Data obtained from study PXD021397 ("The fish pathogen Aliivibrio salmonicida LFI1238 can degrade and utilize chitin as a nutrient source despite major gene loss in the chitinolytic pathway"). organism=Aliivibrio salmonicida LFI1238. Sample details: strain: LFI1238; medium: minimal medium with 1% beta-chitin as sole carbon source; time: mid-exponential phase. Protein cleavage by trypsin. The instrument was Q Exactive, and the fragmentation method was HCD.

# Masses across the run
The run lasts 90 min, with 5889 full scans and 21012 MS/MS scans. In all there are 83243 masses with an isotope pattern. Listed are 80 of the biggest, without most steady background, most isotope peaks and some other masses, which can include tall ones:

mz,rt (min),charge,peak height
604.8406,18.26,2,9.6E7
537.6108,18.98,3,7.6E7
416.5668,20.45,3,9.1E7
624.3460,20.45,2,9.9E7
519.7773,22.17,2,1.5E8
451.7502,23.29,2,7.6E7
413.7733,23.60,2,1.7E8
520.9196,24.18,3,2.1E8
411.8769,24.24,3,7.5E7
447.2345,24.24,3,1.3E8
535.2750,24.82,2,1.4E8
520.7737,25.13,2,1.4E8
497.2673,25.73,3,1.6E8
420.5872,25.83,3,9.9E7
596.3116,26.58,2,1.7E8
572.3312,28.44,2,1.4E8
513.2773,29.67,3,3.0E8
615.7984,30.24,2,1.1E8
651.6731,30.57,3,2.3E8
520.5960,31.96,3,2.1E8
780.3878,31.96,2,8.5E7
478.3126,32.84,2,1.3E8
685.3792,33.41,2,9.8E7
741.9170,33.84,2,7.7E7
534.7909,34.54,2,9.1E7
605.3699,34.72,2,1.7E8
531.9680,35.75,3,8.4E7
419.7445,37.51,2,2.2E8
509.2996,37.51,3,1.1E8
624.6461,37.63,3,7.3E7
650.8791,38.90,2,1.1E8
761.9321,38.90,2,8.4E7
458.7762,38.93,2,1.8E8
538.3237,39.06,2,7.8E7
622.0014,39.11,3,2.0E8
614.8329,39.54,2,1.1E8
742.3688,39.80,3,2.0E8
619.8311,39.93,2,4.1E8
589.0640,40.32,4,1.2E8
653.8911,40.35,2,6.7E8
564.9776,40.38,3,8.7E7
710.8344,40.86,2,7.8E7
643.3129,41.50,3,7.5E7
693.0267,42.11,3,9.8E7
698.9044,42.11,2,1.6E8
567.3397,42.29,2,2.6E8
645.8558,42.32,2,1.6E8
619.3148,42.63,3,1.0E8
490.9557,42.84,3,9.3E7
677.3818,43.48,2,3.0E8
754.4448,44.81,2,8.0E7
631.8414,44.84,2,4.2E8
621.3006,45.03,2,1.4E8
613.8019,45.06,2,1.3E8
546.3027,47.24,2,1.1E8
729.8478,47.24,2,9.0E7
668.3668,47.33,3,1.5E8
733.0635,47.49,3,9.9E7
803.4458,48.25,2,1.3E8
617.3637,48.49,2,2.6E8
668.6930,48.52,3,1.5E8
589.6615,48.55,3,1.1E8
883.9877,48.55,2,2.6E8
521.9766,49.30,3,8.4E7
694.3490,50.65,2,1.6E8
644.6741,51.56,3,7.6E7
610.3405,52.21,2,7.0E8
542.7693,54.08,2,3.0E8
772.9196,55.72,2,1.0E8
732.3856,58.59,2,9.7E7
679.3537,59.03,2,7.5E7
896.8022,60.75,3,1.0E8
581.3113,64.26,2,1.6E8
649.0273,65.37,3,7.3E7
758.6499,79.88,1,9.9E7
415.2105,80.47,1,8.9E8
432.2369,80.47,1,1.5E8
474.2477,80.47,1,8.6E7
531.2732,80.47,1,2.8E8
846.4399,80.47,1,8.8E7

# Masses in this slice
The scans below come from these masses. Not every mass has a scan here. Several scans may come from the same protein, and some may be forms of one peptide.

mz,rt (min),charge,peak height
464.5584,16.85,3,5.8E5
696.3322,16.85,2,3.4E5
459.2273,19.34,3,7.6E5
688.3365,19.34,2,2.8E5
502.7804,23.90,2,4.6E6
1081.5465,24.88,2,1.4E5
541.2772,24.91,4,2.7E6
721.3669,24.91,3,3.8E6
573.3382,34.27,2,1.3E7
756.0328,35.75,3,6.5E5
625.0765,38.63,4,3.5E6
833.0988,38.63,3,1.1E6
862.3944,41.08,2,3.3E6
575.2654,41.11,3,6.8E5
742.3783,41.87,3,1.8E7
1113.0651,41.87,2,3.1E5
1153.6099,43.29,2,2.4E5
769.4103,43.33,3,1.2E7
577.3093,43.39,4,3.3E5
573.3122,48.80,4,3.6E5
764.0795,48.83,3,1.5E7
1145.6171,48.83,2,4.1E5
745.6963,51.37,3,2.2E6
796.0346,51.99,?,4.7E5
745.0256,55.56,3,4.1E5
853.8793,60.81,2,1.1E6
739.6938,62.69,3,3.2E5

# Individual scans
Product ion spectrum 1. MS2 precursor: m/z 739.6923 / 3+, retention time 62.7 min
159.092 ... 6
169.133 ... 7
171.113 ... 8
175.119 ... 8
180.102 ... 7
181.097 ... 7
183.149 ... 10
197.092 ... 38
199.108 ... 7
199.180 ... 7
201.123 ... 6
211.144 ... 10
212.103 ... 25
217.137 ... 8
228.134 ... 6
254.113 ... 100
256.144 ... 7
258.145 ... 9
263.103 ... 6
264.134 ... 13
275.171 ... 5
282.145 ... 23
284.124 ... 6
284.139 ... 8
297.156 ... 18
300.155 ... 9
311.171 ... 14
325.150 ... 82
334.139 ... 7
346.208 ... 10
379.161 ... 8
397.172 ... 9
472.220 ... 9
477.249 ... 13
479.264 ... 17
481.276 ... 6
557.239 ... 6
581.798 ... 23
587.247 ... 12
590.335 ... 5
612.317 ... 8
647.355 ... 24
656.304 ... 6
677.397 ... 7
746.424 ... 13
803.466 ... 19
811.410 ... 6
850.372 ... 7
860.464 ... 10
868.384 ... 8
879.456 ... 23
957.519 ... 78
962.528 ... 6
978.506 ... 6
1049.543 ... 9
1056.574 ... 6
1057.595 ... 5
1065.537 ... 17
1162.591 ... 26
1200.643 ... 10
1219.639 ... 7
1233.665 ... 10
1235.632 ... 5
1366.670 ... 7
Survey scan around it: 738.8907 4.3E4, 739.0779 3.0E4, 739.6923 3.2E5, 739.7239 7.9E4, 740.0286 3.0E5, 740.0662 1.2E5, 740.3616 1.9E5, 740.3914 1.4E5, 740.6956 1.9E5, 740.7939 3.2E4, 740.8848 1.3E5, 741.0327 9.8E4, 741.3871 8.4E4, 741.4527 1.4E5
Leading candidate: VN(-17.03)GAFDPTTMGSVPNVGLMAQK (likely)
Source protein: Isocitrate dehydrogenase [NADP] (icd, B6EIM0), if the peptide is right
Marked peaks:
254.113 → b3
325.150 → b4
957.519 → y9
197.092 → b2
212.103 → int PN
647.355 → y6
282.145 → int PTT-H2O
297.156 → a4
479.264 → y9²⁺
311.171 → int VPN
477.249 → y4
746.424 → y7
587.247 → b6
346.208 → y3
860.464 → y8
1200.643 → y12
258.145 → y2-NH3
472.220 → b5
300.155 → int PTT
171.113 → int GL
868.384 → b9-H2O
612.317 → int PNVGLM
199.108 → int PT
181.097 → int PT-H2O
334.139 → int AFD
263.103 → int FD
481.276 → int PNVGL
275.171 → y2
590.335 → y5

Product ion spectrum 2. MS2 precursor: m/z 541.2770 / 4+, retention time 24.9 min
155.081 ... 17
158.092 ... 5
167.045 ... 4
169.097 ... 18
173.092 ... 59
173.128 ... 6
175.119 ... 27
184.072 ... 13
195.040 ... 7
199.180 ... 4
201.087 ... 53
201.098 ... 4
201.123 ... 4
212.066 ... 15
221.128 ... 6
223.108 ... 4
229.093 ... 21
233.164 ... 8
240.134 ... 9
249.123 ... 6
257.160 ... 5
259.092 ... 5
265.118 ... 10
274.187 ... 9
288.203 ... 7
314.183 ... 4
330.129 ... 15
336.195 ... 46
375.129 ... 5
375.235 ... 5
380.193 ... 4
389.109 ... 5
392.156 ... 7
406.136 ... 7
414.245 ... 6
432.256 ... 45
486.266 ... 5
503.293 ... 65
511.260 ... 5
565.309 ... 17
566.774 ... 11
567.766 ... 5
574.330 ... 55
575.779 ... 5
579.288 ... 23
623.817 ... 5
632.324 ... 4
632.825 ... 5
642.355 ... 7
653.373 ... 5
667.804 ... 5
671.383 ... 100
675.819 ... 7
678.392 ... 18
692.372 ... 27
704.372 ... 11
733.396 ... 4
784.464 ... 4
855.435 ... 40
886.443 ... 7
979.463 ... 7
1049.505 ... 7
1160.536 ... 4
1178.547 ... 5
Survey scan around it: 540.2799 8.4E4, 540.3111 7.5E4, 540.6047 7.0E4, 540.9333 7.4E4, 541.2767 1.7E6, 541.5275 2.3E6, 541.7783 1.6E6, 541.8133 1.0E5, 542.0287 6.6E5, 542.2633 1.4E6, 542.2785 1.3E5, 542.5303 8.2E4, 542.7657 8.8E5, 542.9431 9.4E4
Leading candidate: AEEYGSHDKTFILPAAGTVR (confident)
Source protein: Isocitrate dehydrogenase [NADP] (icd, B6EIM0)
Marked peaks:
671.383 → y7
503.293 → y5
173.092 → a2
574.330 → y6
201.087 → b2
336.195 → y7²⁺
432.256 → y4
175.119 → y1
169.097 → int PA
330.129 → b3
274.187 → y2
240.134 → int PAA
414.245 → y4-H2O
221.128 → int TF-CO
173.128 → int TV-CO
249.123 → int TF
486.266 → y5-NH3
257.160 → y2-NH3
375.235 → y3
158.092 → y1-NH3
259.092 → int EE
653.373 → y7-H2O
784.464 → y8
201.123 → int TV

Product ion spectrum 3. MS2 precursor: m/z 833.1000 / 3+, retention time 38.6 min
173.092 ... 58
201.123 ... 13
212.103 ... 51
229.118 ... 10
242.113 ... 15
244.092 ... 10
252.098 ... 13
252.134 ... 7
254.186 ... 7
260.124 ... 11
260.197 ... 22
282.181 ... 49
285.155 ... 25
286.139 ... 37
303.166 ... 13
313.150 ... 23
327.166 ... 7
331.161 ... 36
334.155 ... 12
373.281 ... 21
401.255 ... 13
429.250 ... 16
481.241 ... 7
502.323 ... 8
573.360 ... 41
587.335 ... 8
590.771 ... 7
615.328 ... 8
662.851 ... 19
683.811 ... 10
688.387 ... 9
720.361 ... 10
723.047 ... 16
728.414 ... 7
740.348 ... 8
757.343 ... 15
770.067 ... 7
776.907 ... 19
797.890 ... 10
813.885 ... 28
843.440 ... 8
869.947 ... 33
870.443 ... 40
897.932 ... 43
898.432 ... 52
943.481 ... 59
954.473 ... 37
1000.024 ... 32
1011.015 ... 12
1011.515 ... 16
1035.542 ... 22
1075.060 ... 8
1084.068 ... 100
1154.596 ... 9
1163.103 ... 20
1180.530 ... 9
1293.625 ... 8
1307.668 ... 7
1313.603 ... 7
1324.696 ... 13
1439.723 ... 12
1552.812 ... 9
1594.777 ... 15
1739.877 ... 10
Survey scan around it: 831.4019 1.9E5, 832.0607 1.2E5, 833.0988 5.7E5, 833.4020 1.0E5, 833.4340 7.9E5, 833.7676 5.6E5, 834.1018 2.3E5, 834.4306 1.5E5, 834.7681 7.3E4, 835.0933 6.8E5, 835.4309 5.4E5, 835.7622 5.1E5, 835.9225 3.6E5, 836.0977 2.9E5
Leading candidate: ATGTPAIFWLDTNRQHDAELIK (confident)
Source protein: Isocitrate dehydrogenase [NADP] (icd, B6EIM0)
Marked peaks:
1084.068 → y18²⁺
943.481 → y15²⁺
173.092 → b2
212.103 → b3-H2O
282.181 → int PAI
573.360 → y5
870.443 → y14²⁺ iso1
331.161 → b4
869.947 → y14²⁺
1000.024 → y16²⁺
313.150 → b4-H2O
1035.542 → y17²⁺
260.197 → y2
373.281 → y3
1163.103 → y20²⁺
662.851 → y11²⁺
776.907 → y13²⁺
429.250 → int PAIF
242.113 → int TGT-H2O
201.123 → int LD-CO
1324.696 → y11
303.166 → a4
1439.723 → y12
334.155 → int FW
260.124 → int TGT
229.118 → int LD
720.361 → y12²⁺
1552.812 → y13
688.387 → y6
1154.596 → y20-NH3²⁺
615.328 → int PAIFW
502.323 → y4
1075.060 → y18-H2O²⁺
728.414 → int PAIFWL
481.241 → b6-H2O
1307.668 → y11-NH3
327.166 → int GTPA

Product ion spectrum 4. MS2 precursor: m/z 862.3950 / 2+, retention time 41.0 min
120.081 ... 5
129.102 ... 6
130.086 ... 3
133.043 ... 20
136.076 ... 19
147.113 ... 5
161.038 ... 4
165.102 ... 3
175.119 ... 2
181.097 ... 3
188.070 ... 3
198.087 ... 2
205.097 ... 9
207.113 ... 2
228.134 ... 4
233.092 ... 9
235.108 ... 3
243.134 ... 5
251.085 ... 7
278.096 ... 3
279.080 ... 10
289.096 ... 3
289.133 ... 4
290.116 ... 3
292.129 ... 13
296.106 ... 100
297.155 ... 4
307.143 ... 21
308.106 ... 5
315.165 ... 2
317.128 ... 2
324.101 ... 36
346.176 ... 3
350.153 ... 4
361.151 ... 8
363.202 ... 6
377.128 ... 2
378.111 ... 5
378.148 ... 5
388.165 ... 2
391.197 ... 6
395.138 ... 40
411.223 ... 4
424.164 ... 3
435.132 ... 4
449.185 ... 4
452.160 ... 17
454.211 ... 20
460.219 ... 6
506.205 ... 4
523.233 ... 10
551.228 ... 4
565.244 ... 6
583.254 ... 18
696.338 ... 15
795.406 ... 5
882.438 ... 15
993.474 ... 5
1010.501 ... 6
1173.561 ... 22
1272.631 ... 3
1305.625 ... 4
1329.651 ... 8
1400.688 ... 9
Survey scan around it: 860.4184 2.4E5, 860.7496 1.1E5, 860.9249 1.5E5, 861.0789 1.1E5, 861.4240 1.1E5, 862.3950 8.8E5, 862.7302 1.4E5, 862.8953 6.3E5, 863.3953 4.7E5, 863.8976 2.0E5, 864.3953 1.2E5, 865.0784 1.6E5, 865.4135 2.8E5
Leading candidate: C(+57.02)YAGVYQSVIEFC(+57.02)K (confident)
Source protein: Isocitrate dehydrogenase [NADP] (icd, B6EIM0)
Marked peaks:
296.106 → a2
395.138 → b3
324.101 → b2
1173.561 → y9
307.143 → y2
133.043 → a1
454.211 → y3
136.076 → imm. Y
583.254 → y4
452.160 → b4
696.338 → y5
882.438 → y7
292.129 → int YQ
523.233 → a5
1400.688 → y12
1329.651 → y11
565.244 → y4-H2O
129.102 → y1-H2O
1010.501 → y8
391.197 → int VYQ
795.406 → y6
993.474 → y8-NH3
147.113 → y1
308.106 → int FC(+57.02)
120.081 → imm. F
243.134 → int IE
551.228 → b5
228.134 → int AGV
289.133 → y2-H2O
297.155 → int QSV-H2O
1272.631 → y10
235.108 → int YA
130.086 → y1-NH3
290.116 → y2-NH3
424.164 → a4
377.128 → b3-H2O
315.165 → int QSV
207.113 → int YA-CO

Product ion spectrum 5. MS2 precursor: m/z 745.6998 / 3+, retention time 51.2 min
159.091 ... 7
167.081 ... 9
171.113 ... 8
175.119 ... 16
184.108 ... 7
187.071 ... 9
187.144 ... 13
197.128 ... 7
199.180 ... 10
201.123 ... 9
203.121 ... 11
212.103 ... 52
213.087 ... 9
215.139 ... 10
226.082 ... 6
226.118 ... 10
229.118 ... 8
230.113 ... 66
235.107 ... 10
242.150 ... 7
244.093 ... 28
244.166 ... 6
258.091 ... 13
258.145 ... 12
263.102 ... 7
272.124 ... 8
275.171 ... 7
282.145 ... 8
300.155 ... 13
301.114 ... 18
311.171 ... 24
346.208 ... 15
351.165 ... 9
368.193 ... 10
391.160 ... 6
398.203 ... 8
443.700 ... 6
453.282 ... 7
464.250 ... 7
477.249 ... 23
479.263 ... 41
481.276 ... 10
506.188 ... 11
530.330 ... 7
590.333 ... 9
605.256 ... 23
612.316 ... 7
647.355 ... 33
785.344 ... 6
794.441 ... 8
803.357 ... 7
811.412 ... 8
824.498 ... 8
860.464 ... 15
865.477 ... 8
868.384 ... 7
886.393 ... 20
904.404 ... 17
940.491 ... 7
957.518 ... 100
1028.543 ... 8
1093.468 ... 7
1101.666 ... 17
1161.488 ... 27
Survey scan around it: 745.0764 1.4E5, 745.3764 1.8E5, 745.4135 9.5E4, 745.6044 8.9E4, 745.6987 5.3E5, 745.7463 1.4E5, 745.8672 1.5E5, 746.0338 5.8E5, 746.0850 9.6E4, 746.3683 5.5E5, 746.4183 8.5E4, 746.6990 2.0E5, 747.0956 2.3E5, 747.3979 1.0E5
Leading candidate: VN(+0.98)GAFDPTTMGSVPNVGLMAQK (probable)
Source protein: Isocitrate dehydrogenase [NADP] (icd, B6EIM0)
Marked peaks:
957.518 → y9
479.263 → y9²⁺
647.355 → y6
244.093 → int N(+0.98)GA
1161.488 → b12-H2O
311.171 → int VPN
605.256 → b6
477.249 → y4
886.393 → b9-H2O
904.404 → b9
860.464 → y8
346.208 → y3
300.155 → int PTT
258.145 → y2-NH3
368.193 → int PNVG
481.276 → int PNVGL
590.333 → y5
398.203 → int SVPN
282.145 → int PTT-H2O
272.124 → b3
612.316 → int PNVGLM
275.171 → y2
803.357 → b8
940.491 → y9-NH3
391.160 → int N(+0.98)GAF
785.344 → b8-H2O

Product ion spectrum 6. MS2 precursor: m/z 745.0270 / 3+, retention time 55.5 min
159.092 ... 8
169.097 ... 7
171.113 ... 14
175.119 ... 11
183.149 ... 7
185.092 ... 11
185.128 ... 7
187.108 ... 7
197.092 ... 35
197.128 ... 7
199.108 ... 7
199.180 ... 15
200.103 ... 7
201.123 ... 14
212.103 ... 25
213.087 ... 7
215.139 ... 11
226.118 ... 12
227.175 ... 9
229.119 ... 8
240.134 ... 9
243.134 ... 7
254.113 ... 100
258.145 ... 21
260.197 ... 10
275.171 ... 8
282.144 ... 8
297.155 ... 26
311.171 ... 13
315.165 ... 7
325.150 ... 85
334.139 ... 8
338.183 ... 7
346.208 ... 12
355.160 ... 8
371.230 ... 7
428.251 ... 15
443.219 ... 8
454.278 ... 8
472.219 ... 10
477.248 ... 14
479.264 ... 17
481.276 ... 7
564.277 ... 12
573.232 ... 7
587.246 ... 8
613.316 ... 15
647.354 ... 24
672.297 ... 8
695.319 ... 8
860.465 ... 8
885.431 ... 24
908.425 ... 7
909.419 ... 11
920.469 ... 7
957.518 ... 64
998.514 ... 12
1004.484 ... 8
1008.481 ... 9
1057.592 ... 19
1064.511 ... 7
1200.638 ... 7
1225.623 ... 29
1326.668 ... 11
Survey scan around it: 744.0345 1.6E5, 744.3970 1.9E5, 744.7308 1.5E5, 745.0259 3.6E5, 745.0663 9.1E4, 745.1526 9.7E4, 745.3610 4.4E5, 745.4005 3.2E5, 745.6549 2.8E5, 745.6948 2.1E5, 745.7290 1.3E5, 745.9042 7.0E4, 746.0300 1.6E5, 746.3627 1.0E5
Against scan 5, the neutral mass is about 2.02 Da lighter. Recurring here: that scan's y2, y3, y4, y6, y8, y9 and y9²⁺.
Leading candidate: VN(-17.03)GAFDPTTM(+15.99)GSVPNVGLMAQK (likely)
Source protein: Isocitrate dehydrogenase [NADP] (icd, B6EIM0), if the peptide is right
Marked peaks:
254.113 → b3
325.150 → b4
957.518 → y9
197.092 → b2
297.155 → a4
212.103 → int PN
647.354 → y6
258.145 → y2-NH3
479.264 → y9²⁺
477.248 → y4
171.113 → int GL
311.171 → int VPN
346.208 → y3
226.118 → a3
185.092 → int DP-CO
472.219 → b5
587.246 → b6
860.465 → y8
275.171 → y2
334.139 → int AFD
187.108 → int SV
213.087 → int DP
1200.638 → y12
169.097 → a2
197.128 → int VP
199.108 → int PT
200.103 → int AQ
481.276 → int PNVGL

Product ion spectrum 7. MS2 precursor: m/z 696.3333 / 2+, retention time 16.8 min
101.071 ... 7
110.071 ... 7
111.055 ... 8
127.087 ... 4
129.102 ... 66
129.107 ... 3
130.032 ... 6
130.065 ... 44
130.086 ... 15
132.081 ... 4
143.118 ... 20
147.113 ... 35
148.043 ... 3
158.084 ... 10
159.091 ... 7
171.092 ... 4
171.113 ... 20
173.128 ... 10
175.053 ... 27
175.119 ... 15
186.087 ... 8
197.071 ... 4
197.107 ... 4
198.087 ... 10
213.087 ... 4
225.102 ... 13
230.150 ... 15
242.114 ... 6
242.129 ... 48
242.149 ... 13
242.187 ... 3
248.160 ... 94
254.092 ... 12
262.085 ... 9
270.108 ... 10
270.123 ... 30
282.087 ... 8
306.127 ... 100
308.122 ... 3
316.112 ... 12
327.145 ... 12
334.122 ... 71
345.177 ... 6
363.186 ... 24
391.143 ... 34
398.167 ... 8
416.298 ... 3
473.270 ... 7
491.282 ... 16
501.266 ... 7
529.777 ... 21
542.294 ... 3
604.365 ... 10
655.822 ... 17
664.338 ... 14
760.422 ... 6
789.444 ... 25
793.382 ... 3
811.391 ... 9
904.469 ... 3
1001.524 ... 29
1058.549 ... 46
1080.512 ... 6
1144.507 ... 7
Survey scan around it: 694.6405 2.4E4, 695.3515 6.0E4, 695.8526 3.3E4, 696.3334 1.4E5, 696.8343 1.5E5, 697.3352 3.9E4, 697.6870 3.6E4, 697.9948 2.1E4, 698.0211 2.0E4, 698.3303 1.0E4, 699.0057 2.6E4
Leading candidate: M(+15.99)WGPDGQLKDTK (confident)
Source protein: Isocitrate dehydrogenase [NADP] (icd, B6EIM0)
Marked peaks:
306.127 → a2
248.160 → y2
334.122 → b2
129.102 → y1-H2O
1058.549 → y10
147.113 → y1
391.143 → b3
270.123 → b2-CH4SO
1001.524 → y9
789.444 → y7
363.186 → y3
529.777 → y10²⁺
491.282 → y4
130.086 → y1-NH3
230.150 → y2-H2O
664.338 → precursor-CH4SO²⁺
242.149 → int QL
316.112 → b2-H2O
327.145 → b3-CH4SO
270.108 → int GPD
604.365 → y5
186.087 → int GQ
398.167 → int PDGQ
1144.507 → b10
101.071 → imm. Q
501.266 → y9²⁺
159.091 → imm. W
473.270 → y4-H2O
345.177 → y3-H2O
1080.512 → b10-CH4SO
213.087 → int PD
904.469 → y8
242.187 → int LK

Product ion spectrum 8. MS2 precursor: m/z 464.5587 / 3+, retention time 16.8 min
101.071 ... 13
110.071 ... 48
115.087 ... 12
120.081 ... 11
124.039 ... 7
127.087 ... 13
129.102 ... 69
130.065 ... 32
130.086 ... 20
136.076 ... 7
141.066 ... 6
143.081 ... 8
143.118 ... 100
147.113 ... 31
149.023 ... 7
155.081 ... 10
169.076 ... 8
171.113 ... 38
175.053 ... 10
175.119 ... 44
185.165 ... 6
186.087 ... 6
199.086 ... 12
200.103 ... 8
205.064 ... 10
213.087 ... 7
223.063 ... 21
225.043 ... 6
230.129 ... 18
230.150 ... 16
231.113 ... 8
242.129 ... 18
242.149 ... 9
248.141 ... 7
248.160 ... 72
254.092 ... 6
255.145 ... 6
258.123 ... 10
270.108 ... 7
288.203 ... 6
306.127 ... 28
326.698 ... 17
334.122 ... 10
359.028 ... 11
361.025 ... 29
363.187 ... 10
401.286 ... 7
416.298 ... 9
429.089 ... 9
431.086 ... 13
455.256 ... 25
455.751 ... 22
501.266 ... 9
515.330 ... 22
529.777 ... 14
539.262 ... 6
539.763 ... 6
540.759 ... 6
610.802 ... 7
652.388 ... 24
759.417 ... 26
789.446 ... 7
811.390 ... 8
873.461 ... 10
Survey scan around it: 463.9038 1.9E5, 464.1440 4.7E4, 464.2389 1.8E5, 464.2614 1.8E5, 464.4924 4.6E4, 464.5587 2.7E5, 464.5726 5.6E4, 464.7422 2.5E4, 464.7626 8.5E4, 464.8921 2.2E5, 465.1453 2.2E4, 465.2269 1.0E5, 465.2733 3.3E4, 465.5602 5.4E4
Same neutral mass as scan 7, at another charge and at about the same time. Shared peaks include scan 7's b2, y1, y2, y3, y7, y9²⁺ and y10²⁺.
Leading candidate: M(+15.99)WGPDGQLKDTK (confident)
Source protein: Isocitrate dehydrogenase [NADP] (icd, B6EIM0)
Marked peaks:
248.160 → y2
129.102 → y1-H2O
147.113 → y1
306.127 → a2
130.086 → y1-NH3
230.150 → y2-H2O
529.777 → y10²⁺
101.071 → imm. Q
363.187 → y3
334.122 → b2
501.266 → y9²⁺
789.446 → y7
270.108 → int GPD
Likely co-fragmented peptide: AVAAGM(+15.99)NPMDLKR, charge 3, m/z 463.90; its peaks: b2 171.113, y1 175.119, b3 242.149, y3 416.298, y6 759.417, y7 873.461

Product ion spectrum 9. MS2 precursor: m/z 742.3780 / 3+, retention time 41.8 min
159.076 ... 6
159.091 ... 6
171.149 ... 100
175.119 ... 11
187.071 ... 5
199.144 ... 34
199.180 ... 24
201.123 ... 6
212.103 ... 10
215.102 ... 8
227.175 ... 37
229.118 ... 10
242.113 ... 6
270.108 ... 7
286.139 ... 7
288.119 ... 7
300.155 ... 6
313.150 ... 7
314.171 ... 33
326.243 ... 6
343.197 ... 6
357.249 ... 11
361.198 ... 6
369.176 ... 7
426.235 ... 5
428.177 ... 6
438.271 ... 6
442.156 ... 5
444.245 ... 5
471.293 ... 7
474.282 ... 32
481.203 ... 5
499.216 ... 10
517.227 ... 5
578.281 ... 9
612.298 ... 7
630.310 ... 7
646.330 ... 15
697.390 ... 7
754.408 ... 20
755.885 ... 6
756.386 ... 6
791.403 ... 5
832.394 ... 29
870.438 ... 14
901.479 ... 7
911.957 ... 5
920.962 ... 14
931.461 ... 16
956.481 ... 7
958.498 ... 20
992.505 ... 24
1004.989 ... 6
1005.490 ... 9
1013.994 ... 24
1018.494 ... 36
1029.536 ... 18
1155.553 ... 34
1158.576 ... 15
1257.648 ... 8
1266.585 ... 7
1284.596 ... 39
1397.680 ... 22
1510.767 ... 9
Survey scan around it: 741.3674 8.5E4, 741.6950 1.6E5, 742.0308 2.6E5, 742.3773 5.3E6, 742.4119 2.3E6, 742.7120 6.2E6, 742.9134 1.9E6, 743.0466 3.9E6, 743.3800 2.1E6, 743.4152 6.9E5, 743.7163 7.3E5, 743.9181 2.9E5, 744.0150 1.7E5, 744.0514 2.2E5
Leading candidate: VVDATGTALIEHSVGEGDIWR (confident)
Source protein: Isocitrate dehydrogenase [NADP] (icd, B6EIM0)
Marked peaks:
171.149 → a2
1284.596 → y11
227.175 → int LI
1018.494 → y9
1155.553 → y10
199.144 → b2
314.171 → b3
474.282 → y3
832.394 → y7
1013.994 → y19²⁺
199.180 → int LI-CO
1397.680 → y12
931.461 → y8
646.330 → y5
920.962 → y17²⁺
870.438 → y16²⁺
175.119 → y1
229.118 → int DI
578.281 → y10²⁺
1005.490 → y19-NH3²⁺
1510.767 → y13
215.102 → int VD
270.108 → int DAT-H2O
288.119 → int DAT
286.139 → int VDA
956.481 → y18²⁺
1266.585 → y11-H2O
343.197 → int GTAL
159.091 → imm. W
1004.989 → y19-H2O²⁺
159.076 → int TG
756.386 → y13²⁺ iso1
361.198 → y2
755.885 → y13²⁺
201.123 → int DI-CO
187.071 → int DA
791.403 → y14²⁺
911.957 → y17-H2O²⁺

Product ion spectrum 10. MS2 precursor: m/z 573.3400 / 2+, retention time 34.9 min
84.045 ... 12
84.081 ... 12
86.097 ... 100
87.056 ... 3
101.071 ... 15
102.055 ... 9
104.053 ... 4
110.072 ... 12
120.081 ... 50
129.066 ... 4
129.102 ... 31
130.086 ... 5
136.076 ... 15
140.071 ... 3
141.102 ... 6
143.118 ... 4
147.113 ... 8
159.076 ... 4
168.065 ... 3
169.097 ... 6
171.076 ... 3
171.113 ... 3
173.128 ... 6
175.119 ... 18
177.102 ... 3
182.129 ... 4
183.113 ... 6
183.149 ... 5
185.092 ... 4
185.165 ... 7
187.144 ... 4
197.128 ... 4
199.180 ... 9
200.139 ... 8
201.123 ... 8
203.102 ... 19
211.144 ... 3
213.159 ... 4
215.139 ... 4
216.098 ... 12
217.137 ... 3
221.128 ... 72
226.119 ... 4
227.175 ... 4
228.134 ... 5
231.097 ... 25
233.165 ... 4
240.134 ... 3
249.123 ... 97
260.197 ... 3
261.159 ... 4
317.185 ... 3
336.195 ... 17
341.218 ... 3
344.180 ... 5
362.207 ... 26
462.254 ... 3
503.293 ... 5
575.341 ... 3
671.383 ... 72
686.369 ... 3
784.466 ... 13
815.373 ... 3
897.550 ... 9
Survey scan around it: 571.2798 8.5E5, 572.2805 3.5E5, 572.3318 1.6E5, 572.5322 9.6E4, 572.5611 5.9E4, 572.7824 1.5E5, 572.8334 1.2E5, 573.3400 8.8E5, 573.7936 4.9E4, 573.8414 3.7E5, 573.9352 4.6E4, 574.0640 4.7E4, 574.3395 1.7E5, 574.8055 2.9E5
Compared with scan 2, the neutral mass is about 1016.41 Da lighter. The peaks in common include scan 2's y1, y5, y7, y7²⁺ and y8.
Leading candidate: TFILPAAGTVR (confident)
Source protein: Isocitrate dehydrogenase [NADP] (icd, B6EIM0)
Marked peaks:
86.097 → imm. L/I
249.123 → b2
671.383 → y7
221.128 → a2
120.081 → imm. F
362.207 → b3
175.119 → y1
336.195 → y7²⁺
101.071 → int AG-CO
784.466 → y8
199.180 → int IL-CO
897.550 → y9
201.123 → int TV
169.097 → int PA
173.128 → int TV-CO
183.113 → int TV-H2O
141.102 → int PA-CO
183.149 → int LP-CO
503.293 → y5
129.066 → int AG
233.165 → int FI-CO
261.159 → int FI
159.076 → int GT
227.175 → int IL
240.134 → int PAA
211.144 → int LP

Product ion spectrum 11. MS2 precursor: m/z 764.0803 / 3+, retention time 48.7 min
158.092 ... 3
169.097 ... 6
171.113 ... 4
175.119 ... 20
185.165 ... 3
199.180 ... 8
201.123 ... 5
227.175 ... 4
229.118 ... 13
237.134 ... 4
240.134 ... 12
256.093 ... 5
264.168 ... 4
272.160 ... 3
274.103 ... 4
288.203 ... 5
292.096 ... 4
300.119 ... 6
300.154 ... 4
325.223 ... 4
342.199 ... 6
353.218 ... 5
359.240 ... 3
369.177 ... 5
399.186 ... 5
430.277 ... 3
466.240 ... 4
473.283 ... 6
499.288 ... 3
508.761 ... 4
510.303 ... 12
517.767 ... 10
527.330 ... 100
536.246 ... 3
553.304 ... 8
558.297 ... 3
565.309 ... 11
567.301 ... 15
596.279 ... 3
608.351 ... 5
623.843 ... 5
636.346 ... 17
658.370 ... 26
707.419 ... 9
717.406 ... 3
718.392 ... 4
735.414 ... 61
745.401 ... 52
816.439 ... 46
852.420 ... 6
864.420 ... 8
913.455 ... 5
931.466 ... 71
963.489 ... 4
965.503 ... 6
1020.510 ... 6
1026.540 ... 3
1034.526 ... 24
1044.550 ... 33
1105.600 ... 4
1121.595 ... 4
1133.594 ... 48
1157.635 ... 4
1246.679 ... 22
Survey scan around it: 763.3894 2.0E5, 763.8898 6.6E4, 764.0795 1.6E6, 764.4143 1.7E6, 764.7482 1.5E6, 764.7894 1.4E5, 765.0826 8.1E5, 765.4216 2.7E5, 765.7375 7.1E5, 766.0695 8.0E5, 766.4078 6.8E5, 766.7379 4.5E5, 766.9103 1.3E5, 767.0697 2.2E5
Leading candidate: GITNLHVPSDVIIDASMPAALR (confident)
Source protein: Isocitrate dehydrogenase [NADP] (icd, B6EIM0)
Marked peaks:
527.330 → y5
931.466 → y9
735.414 → b7
745.401 → y7
1133.594 → b11
816.439 → y8
1044.550 → y10
658.370 → y6
1034.526 → b10
1246.679 → b12
175.119 → y1
636.346 → b6
567.301 → b11²⁺
229.118 → int ID
510.303 → y5-NH3
240.134 → int PAA
517.767 → b10²⁺
707.419 → a7
199.180 → int II-CO
342.199 → int IID
300.119 → int PSD
169.097 → int PA
913.455 → y9-H2O
608.351 → a6
201.123 → int ID-CO
399.186 → int VPSD
353.218 → int PAAL
256.093 → int DAS-H2O
623.843 → b12²⁺
288.203 → y2
369.177 → b4-NH3
171.113 → b2
227.175 → int II
1157.635 → y11
237.134 → int HV
508.761 → b10-H2O²⁺
264.168 → y5²⁺
274.103 → int DAS
300.154 → int IDA
466.240 → y9²⁺
1105.600 → a11
718.392 → b7-NH3
158.092 → y1-NH3
359.240 → y3
430.277 → y4
272.160 → b3
558.297 → b11-H2O²⁺
499.288 → b5
1026.540 → y10-H2O
717.406 → b7-H2O
Likely co-fragmented peptide: SM(+15.99)GLGVLGFADSLSR, charge 2, m/z 763.39; its peaks: b3 292.096, y8 852.420, y9 965.503, y11 1121.595

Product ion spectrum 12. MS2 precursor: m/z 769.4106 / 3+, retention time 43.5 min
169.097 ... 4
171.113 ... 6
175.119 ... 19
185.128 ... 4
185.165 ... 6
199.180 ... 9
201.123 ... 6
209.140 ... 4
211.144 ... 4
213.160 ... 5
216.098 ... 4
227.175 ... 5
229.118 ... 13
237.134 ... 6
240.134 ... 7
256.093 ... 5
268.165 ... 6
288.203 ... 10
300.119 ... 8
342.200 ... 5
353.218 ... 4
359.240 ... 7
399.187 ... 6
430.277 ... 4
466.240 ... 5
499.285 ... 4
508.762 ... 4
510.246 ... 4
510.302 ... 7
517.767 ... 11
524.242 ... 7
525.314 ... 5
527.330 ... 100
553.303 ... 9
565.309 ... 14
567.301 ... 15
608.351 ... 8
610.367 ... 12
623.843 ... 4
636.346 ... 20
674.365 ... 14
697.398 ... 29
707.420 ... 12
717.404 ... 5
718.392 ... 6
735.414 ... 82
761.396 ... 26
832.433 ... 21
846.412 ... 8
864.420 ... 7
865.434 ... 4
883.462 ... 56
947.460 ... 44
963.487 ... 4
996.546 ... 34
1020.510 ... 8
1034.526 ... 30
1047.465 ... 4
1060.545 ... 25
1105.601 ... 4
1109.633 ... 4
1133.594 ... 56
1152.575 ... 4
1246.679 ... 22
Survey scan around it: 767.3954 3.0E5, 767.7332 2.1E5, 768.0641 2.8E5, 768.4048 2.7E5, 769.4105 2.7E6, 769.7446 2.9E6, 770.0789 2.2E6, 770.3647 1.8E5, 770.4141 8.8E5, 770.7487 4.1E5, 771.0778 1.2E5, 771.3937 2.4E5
Against scan 11, the neutral mass is about 15.99 Da heavier. Shared peaks include scan 11's b11²⁺, b12, b12²⁺, y1, y2, y3, y4 and y5. Shifted by that mass: scan 11's y6 to 674.365, y7 to 761.396, y8 to 832.433, y9 to 947.460, y10 to 1060.545.
Leading candidate: GITNLHVPSDVIIDASM(+15.99)PAALR (confident)
Source protein: Isocitrate dehydrogenase [NADP] (icd, B6EIM0)
Marked peaks:
527.330 → y5
735.414 → b7
1133.594 → b11
883.462 → y9-CH4SO
947.460 → y9
996.546 → y10-CH4SO
1034.526 → b10
697.398 → y7-CH4SO
761.396 → y7
1060.545 → y10
1246.679 → b12
832.433 → y8
636.346 → b6
175.119 → y1
567.301 → b11²⁺
674.365 → y6
229.118 → int ID
610.367 → y6-CH4SO
707.420 → a7
517.767 → b10²⁺
288.203 → y2
199.180 → int II-CO
608.351 → a6
300.119 → int PSD
240.134 → int PAA
359.240 → y3
510.302 → y5-NH3
171.113 → b2
201.123 → int ID-CO
185.165 → int VI-CO
399.187 → int VPSD
237.134 → int HV
718.392 → b7-NH3
342.200 → int IID
466.240 → int TNLH
717.404 → b7-H2O
213.160 → int VI
227.175 → int II
1109.633 → y11-CH4SO
169.097 → int PA
1105.601 → a11
623.843 → b12²⁺
185.128 → int AL
499.285 → b5
216.098 → int TN
353.218 → int PAAL
430.277 → y4
508.762 → b10-H2O²⁺
209.140 → int HV-CO

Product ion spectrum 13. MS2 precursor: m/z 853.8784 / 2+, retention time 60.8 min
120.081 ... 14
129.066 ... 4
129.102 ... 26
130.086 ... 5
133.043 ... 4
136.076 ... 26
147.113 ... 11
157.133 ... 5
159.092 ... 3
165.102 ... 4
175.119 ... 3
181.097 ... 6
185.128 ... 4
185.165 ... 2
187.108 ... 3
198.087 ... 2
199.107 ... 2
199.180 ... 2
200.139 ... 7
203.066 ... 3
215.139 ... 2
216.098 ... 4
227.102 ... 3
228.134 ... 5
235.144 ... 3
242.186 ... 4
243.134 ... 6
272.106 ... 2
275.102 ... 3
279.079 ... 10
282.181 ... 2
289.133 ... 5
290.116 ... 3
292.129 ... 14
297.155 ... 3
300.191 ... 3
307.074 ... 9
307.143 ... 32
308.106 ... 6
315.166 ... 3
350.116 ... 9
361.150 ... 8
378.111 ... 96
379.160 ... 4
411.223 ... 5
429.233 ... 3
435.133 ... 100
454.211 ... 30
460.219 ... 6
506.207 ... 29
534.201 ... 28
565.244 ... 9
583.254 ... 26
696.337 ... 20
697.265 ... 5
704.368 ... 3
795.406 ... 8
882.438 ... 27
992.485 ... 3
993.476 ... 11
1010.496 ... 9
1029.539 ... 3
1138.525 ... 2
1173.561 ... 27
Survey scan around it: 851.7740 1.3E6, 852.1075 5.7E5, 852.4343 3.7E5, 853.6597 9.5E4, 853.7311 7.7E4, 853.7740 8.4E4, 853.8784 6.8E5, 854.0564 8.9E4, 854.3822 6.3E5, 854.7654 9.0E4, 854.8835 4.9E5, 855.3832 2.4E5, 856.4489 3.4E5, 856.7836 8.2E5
Relative to scan 4, the neutral mass is about 17.03 Da lighter. The peaks in common include scan 4's y2, y3, y4, y5, y6, y7, y8 and y9. Moved by the same mass: that scan's b2 to 307.074, b3 to 378.111, b4 to 435.133, b5 to 534.201.
Leading candidate: C(+39.99)YAGVYQSVIEFC(+57.02)K (likely)
Source protein: Isocitrate dehydrogenase [NADP] (icd, B6EIM0), if the peptide is right
Marked peaks:
435.133 → b4
378.111 → b3
307.143 → y2
454.211 → y3
506.207 → a5
534.201 → b5
1173.561 → y9
882.438 → y7
136.076 → imm. Y
583.254 → y4
129.102 → y1-H2O
696.337 → y5
120.081 → imm. F
292.129 → int YQ
147.113 → y1
993.476 → y8-NH3
279.079 → a2
565.244 → y4-H2O
1010.496 → y8
350.116 → a3
307.074 → b2
361.150 → int YQS-H2O
795.406 → y6
243.134 → int IE
308.106 → int FC(+57.02)
697.265 → b6
130.086 → y1-NH3
289.133 → y2-H2O
228.134 → int AGV
133.043 → imm. C(cam)
379.160 → int YQS
216.098 → int QS
129.066 → int AG
290.116 → y2-NH3
992.485 → y8-H2O
297.155 → int QSV-H2O
315.166 → int QSV
300.191 → int SVI
429.233 → int SVIE
187.108 → int SV
198.087 → int QS-H2O
282.181 → int SVI-H2O
215.139 → int IE-CO

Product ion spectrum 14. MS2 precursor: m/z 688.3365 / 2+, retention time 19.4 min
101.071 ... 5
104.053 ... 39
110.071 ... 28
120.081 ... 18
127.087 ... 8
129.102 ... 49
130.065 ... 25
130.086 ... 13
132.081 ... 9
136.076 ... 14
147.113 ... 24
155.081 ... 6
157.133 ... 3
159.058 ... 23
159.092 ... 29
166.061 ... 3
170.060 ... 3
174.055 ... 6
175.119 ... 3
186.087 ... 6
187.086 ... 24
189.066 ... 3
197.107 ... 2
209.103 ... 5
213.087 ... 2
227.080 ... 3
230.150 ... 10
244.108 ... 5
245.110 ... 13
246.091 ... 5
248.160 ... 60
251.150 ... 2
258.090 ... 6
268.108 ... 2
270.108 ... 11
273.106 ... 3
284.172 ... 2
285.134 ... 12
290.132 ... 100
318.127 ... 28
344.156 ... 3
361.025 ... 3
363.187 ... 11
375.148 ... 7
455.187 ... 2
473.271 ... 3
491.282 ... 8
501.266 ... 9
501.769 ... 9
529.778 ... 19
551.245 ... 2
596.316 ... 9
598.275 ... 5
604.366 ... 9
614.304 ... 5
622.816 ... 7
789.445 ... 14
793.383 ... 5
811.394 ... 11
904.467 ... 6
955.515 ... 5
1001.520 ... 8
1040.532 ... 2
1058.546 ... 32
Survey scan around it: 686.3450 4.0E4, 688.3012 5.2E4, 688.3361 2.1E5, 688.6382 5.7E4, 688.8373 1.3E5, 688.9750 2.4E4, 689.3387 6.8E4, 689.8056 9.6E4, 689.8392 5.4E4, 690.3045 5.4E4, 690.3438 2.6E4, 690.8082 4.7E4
Compared with scan 7, this peptide measures about 15.99 Da lighter. Recurring here: that scan's y4, y5, y7, y8, y9, y9²⁺, y10 and y10²⁺. Shifted by that mass: scan 7's b2 to 318.127, b3 to 375.148.
Leading candidate: MWGPDGQLKDTK (confident)
Source protein: Isocitrate dehydrogenase [NADP] (icd, B6EIM0)
Marked peaks:
290.132 → a2
248.160 → y2
129.102 → y1-H2O
104.053 → imm. M
1058.546 → y10
159.092 → imm. W
318.127 → b2
147.113 → y1
529.778 → y10²⁺
789.445 → y7
130.086 → y1-NH3
270.108 → int GPD
363.187 → y3
230.150 → y2-H2O
501.266 → y9²⁺
501.769 → y9²⁺ iso1
604.366 → y5
127.087 → int GP-CO
1001.520 → y9
491.282 → y4
375.148 → b3
622.816 → y11²⁺
155.081 → int GP
186.087 → int GQ
904.467 → y8
101.071 → imm. Q
244.108 → int WG
614.304 → y11-NH3²⁺
473.271 → y4-H2O
1040.532 → y10-H2O
213.087 → int PD

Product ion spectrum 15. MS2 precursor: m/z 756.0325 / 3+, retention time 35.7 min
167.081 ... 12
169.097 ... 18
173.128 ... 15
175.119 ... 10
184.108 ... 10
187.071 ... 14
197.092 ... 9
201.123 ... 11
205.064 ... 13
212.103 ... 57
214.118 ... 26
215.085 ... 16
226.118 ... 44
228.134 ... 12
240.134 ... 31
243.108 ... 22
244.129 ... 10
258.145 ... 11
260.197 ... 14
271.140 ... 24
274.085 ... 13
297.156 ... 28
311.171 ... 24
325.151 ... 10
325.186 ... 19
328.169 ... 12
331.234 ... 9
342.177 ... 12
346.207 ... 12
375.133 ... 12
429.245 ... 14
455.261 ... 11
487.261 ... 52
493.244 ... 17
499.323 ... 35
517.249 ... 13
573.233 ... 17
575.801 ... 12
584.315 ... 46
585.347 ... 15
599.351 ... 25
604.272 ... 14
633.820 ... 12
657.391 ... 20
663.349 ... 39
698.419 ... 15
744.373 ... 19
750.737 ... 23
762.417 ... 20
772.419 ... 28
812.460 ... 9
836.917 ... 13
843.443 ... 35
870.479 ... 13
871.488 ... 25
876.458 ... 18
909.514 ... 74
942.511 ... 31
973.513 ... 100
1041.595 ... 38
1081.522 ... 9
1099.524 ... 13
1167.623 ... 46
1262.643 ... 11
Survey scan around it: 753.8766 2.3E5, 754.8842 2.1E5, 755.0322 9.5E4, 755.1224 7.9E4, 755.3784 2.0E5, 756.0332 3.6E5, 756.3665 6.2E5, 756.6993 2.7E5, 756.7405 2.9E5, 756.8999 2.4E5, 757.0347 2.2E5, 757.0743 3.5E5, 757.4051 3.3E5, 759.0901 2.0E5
Leading candidate: VNGAFDPTTM(+15.99)GSVPNVGLM(+15.99)AQK (probable)
Source protein: Isocitrate dehydrogenase [NADP] (icd, B6EIM0)
Marked peaks:
973.513 → y9
909.514 → y9-CH4SO
487.261 → y9²⁺
226.118 → int GSV-H2O
663.349 → y6
214.118 → b2
599.351 → y6-CH4SO
271.140 → b3
311.171 → int VPN
243.108 → int NGA
762.417 → y7
876.458 → y8
493.244 → y4
698.419 → y7-CH4SO
429.245 → y4-CH4SO
604.272 → b6
342.177 → b4
346.207 → y3
455.261 → y9-CH4SO²⁺
258.145 → y2-NH3
325.151 → b4-NH3
244.129 → int GSV
812.460 → y8-CH4SO
197.092 → b2-NH3

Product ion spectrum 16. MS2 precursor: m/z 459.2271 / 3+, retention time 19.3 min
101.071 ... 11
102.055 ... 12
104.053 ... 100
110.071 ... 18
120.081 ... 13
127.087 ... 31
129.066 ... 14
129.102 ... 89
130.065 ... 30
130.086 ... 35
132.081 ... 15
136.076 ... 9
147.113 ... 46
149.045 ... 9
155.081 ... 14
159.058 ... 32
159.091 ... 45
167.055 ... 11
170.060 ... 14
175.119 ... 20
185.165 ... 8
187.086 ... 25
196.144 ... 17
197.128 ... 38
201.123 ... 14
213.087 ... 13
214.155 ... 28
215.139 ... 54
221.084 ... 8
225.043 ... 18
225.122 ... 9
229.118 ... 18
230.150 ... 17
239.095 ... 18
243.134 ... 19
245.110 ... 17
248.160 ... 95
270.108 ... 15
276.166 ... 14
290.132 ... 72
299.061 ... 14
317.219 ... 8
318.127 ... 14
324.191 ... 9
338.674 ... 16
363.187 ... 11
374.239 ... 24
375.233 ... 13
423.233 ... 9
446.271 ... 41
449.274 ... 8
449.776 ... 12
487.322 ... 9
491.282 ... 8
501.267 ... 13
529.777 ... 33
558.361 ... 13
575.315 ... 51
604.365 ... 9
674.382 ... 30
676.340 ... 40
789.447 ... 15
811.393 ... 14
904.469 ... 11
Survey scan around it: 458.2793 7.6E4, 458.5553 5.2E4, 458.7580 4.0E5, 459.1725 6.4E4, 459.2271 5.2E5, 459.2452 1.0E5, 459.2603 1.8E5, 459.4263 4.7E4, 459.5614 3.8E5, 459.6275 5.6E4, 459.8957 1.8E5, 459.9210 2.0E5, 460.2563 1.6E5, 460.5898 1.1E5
Same neutral mass as scan 14, in a different charge state and at about the same time. Shared peaks include that scan's y2, y3, y4, y5, y7, y8, y9²⁺ and y10²⁺.
Leading candidate: MWGPDGQLKDTK (confident)
Source protein: Isocitrate dehydrogenase [NADP] (icd, B6EIM0)
Marked peaks:
104.053 → imm. M
248.160 → y2
129.102 → y1-H2O
290.132 → a2
147.113 → y1
159.091 → imm. W
130.086 → y1-NH3
529.777 → y10²⁺
230.150 → y2-H2O
789.447 → y7
270.108 → int GPD
318.127 → b2
501.267 → y9²⁺
904.469 → y8
363.187 → y3
101.071 → imm. Q
604.365 → y5
491.282 → y4
Likely co-fragmented peptide: ELVEAVTR, charge 2, m/z 458.76; its peaks: y1 175.119, b2 243.134, y2 276.166, y3 375.233, y4 446.271, y5 575.315, y6 674.382

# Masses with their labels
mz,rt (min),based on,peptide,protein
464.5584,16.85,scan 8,M(+15.99)WGPDGQLKDTK,icd
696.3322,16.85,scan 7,M(+15.99)WGPDGQLKDTK,icd
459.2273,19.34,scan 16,MWGPDGQLKDTK,icd
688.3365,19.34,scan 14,MWGPDGQLKDTK,icd
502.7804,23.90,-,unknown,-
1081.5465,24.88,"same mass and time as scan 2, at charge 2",AEEYGSHDKTFILPAAGTVR,icd
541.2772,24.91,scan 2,AEEYGSHDKTFILPAAGTVR,icd
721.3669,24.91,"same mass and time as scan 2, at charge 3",AEEYGSHDKTFILPAAGTVR,icd
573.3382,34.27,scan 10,TFILPAAGTVR,icd
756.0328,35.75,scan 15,VNGAFDPTTM(+15.99)GSVPNVGLM(+15.99)AQK,icd
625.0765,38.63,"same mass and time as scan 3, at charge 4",ATGTPAIFWLDTNRQHDAELIK,icd
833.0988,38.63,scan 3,ATGTPAIFWLDTNRQHDAELIK,icd
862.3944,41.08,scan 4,C(+57.02)YAGVYQSVIEFC(+57.02)K,icd
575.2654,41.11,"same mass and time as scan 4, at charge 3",C(+57.02)YAGVYQSVIEFC(+57.02)K,icd
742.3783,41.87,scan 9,VVDATGTALIEHSVGEGDIWR,icd
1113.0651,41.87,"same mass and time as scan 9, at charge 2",VVDATGTALIEHSVGEGDIWR,icd
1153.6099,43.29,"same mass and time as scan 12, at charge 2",GITNLHVPSDVIIDASM(+15.99)PAALR,icd
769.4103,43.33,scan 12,GITNLHVPSDVIIDASM(+15.99)PAALR,icd
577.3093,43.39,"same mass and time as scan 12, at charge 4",GITNLHVPSDVIIDASM(+15.99)PAALR,icd
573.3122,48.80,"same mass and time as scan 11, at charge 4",GITNLHVPSDVIIDASMPAALR,icd
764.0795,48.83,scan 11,GITNLHVPSDVIIDASMPAALR,icd
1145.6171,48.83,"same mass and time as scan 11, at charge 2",GITNLHVPSDVIIDASMPAALR,icd
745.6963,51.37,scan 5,VN(+0.98)GAFDPTTMGSVPNVGLMAQK,icd
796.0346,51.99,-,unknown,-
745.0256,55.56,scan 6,VN(-17.03)GAFDPTTM(+15.99)GSVPNVGLMAQK (uncertain),"icd, if the peptide is right"
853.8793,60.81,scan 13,C(+39.99)YAGVYQSVIEFC(+57.02)K (uncertain),"icd, if the peptide is right"
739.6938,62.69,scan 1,VN(-17.03)GAFDPTTMGSVPNVGLMAQK (uncertain),"icd, if the peptide is right"

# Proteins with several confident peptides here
- Scans 2, 3, 4, 5, 7, 8, 9, 10, 11, 12, 14, 15 and 16: 8 peptides of Isocitrate dehydrogenase [NADP] (icd, B6EIM0). These scans cover residues 339-360, 365-376, 383-459 and 481-502 of its 742 residues. Scans 1, 6 and 13 may belong here too.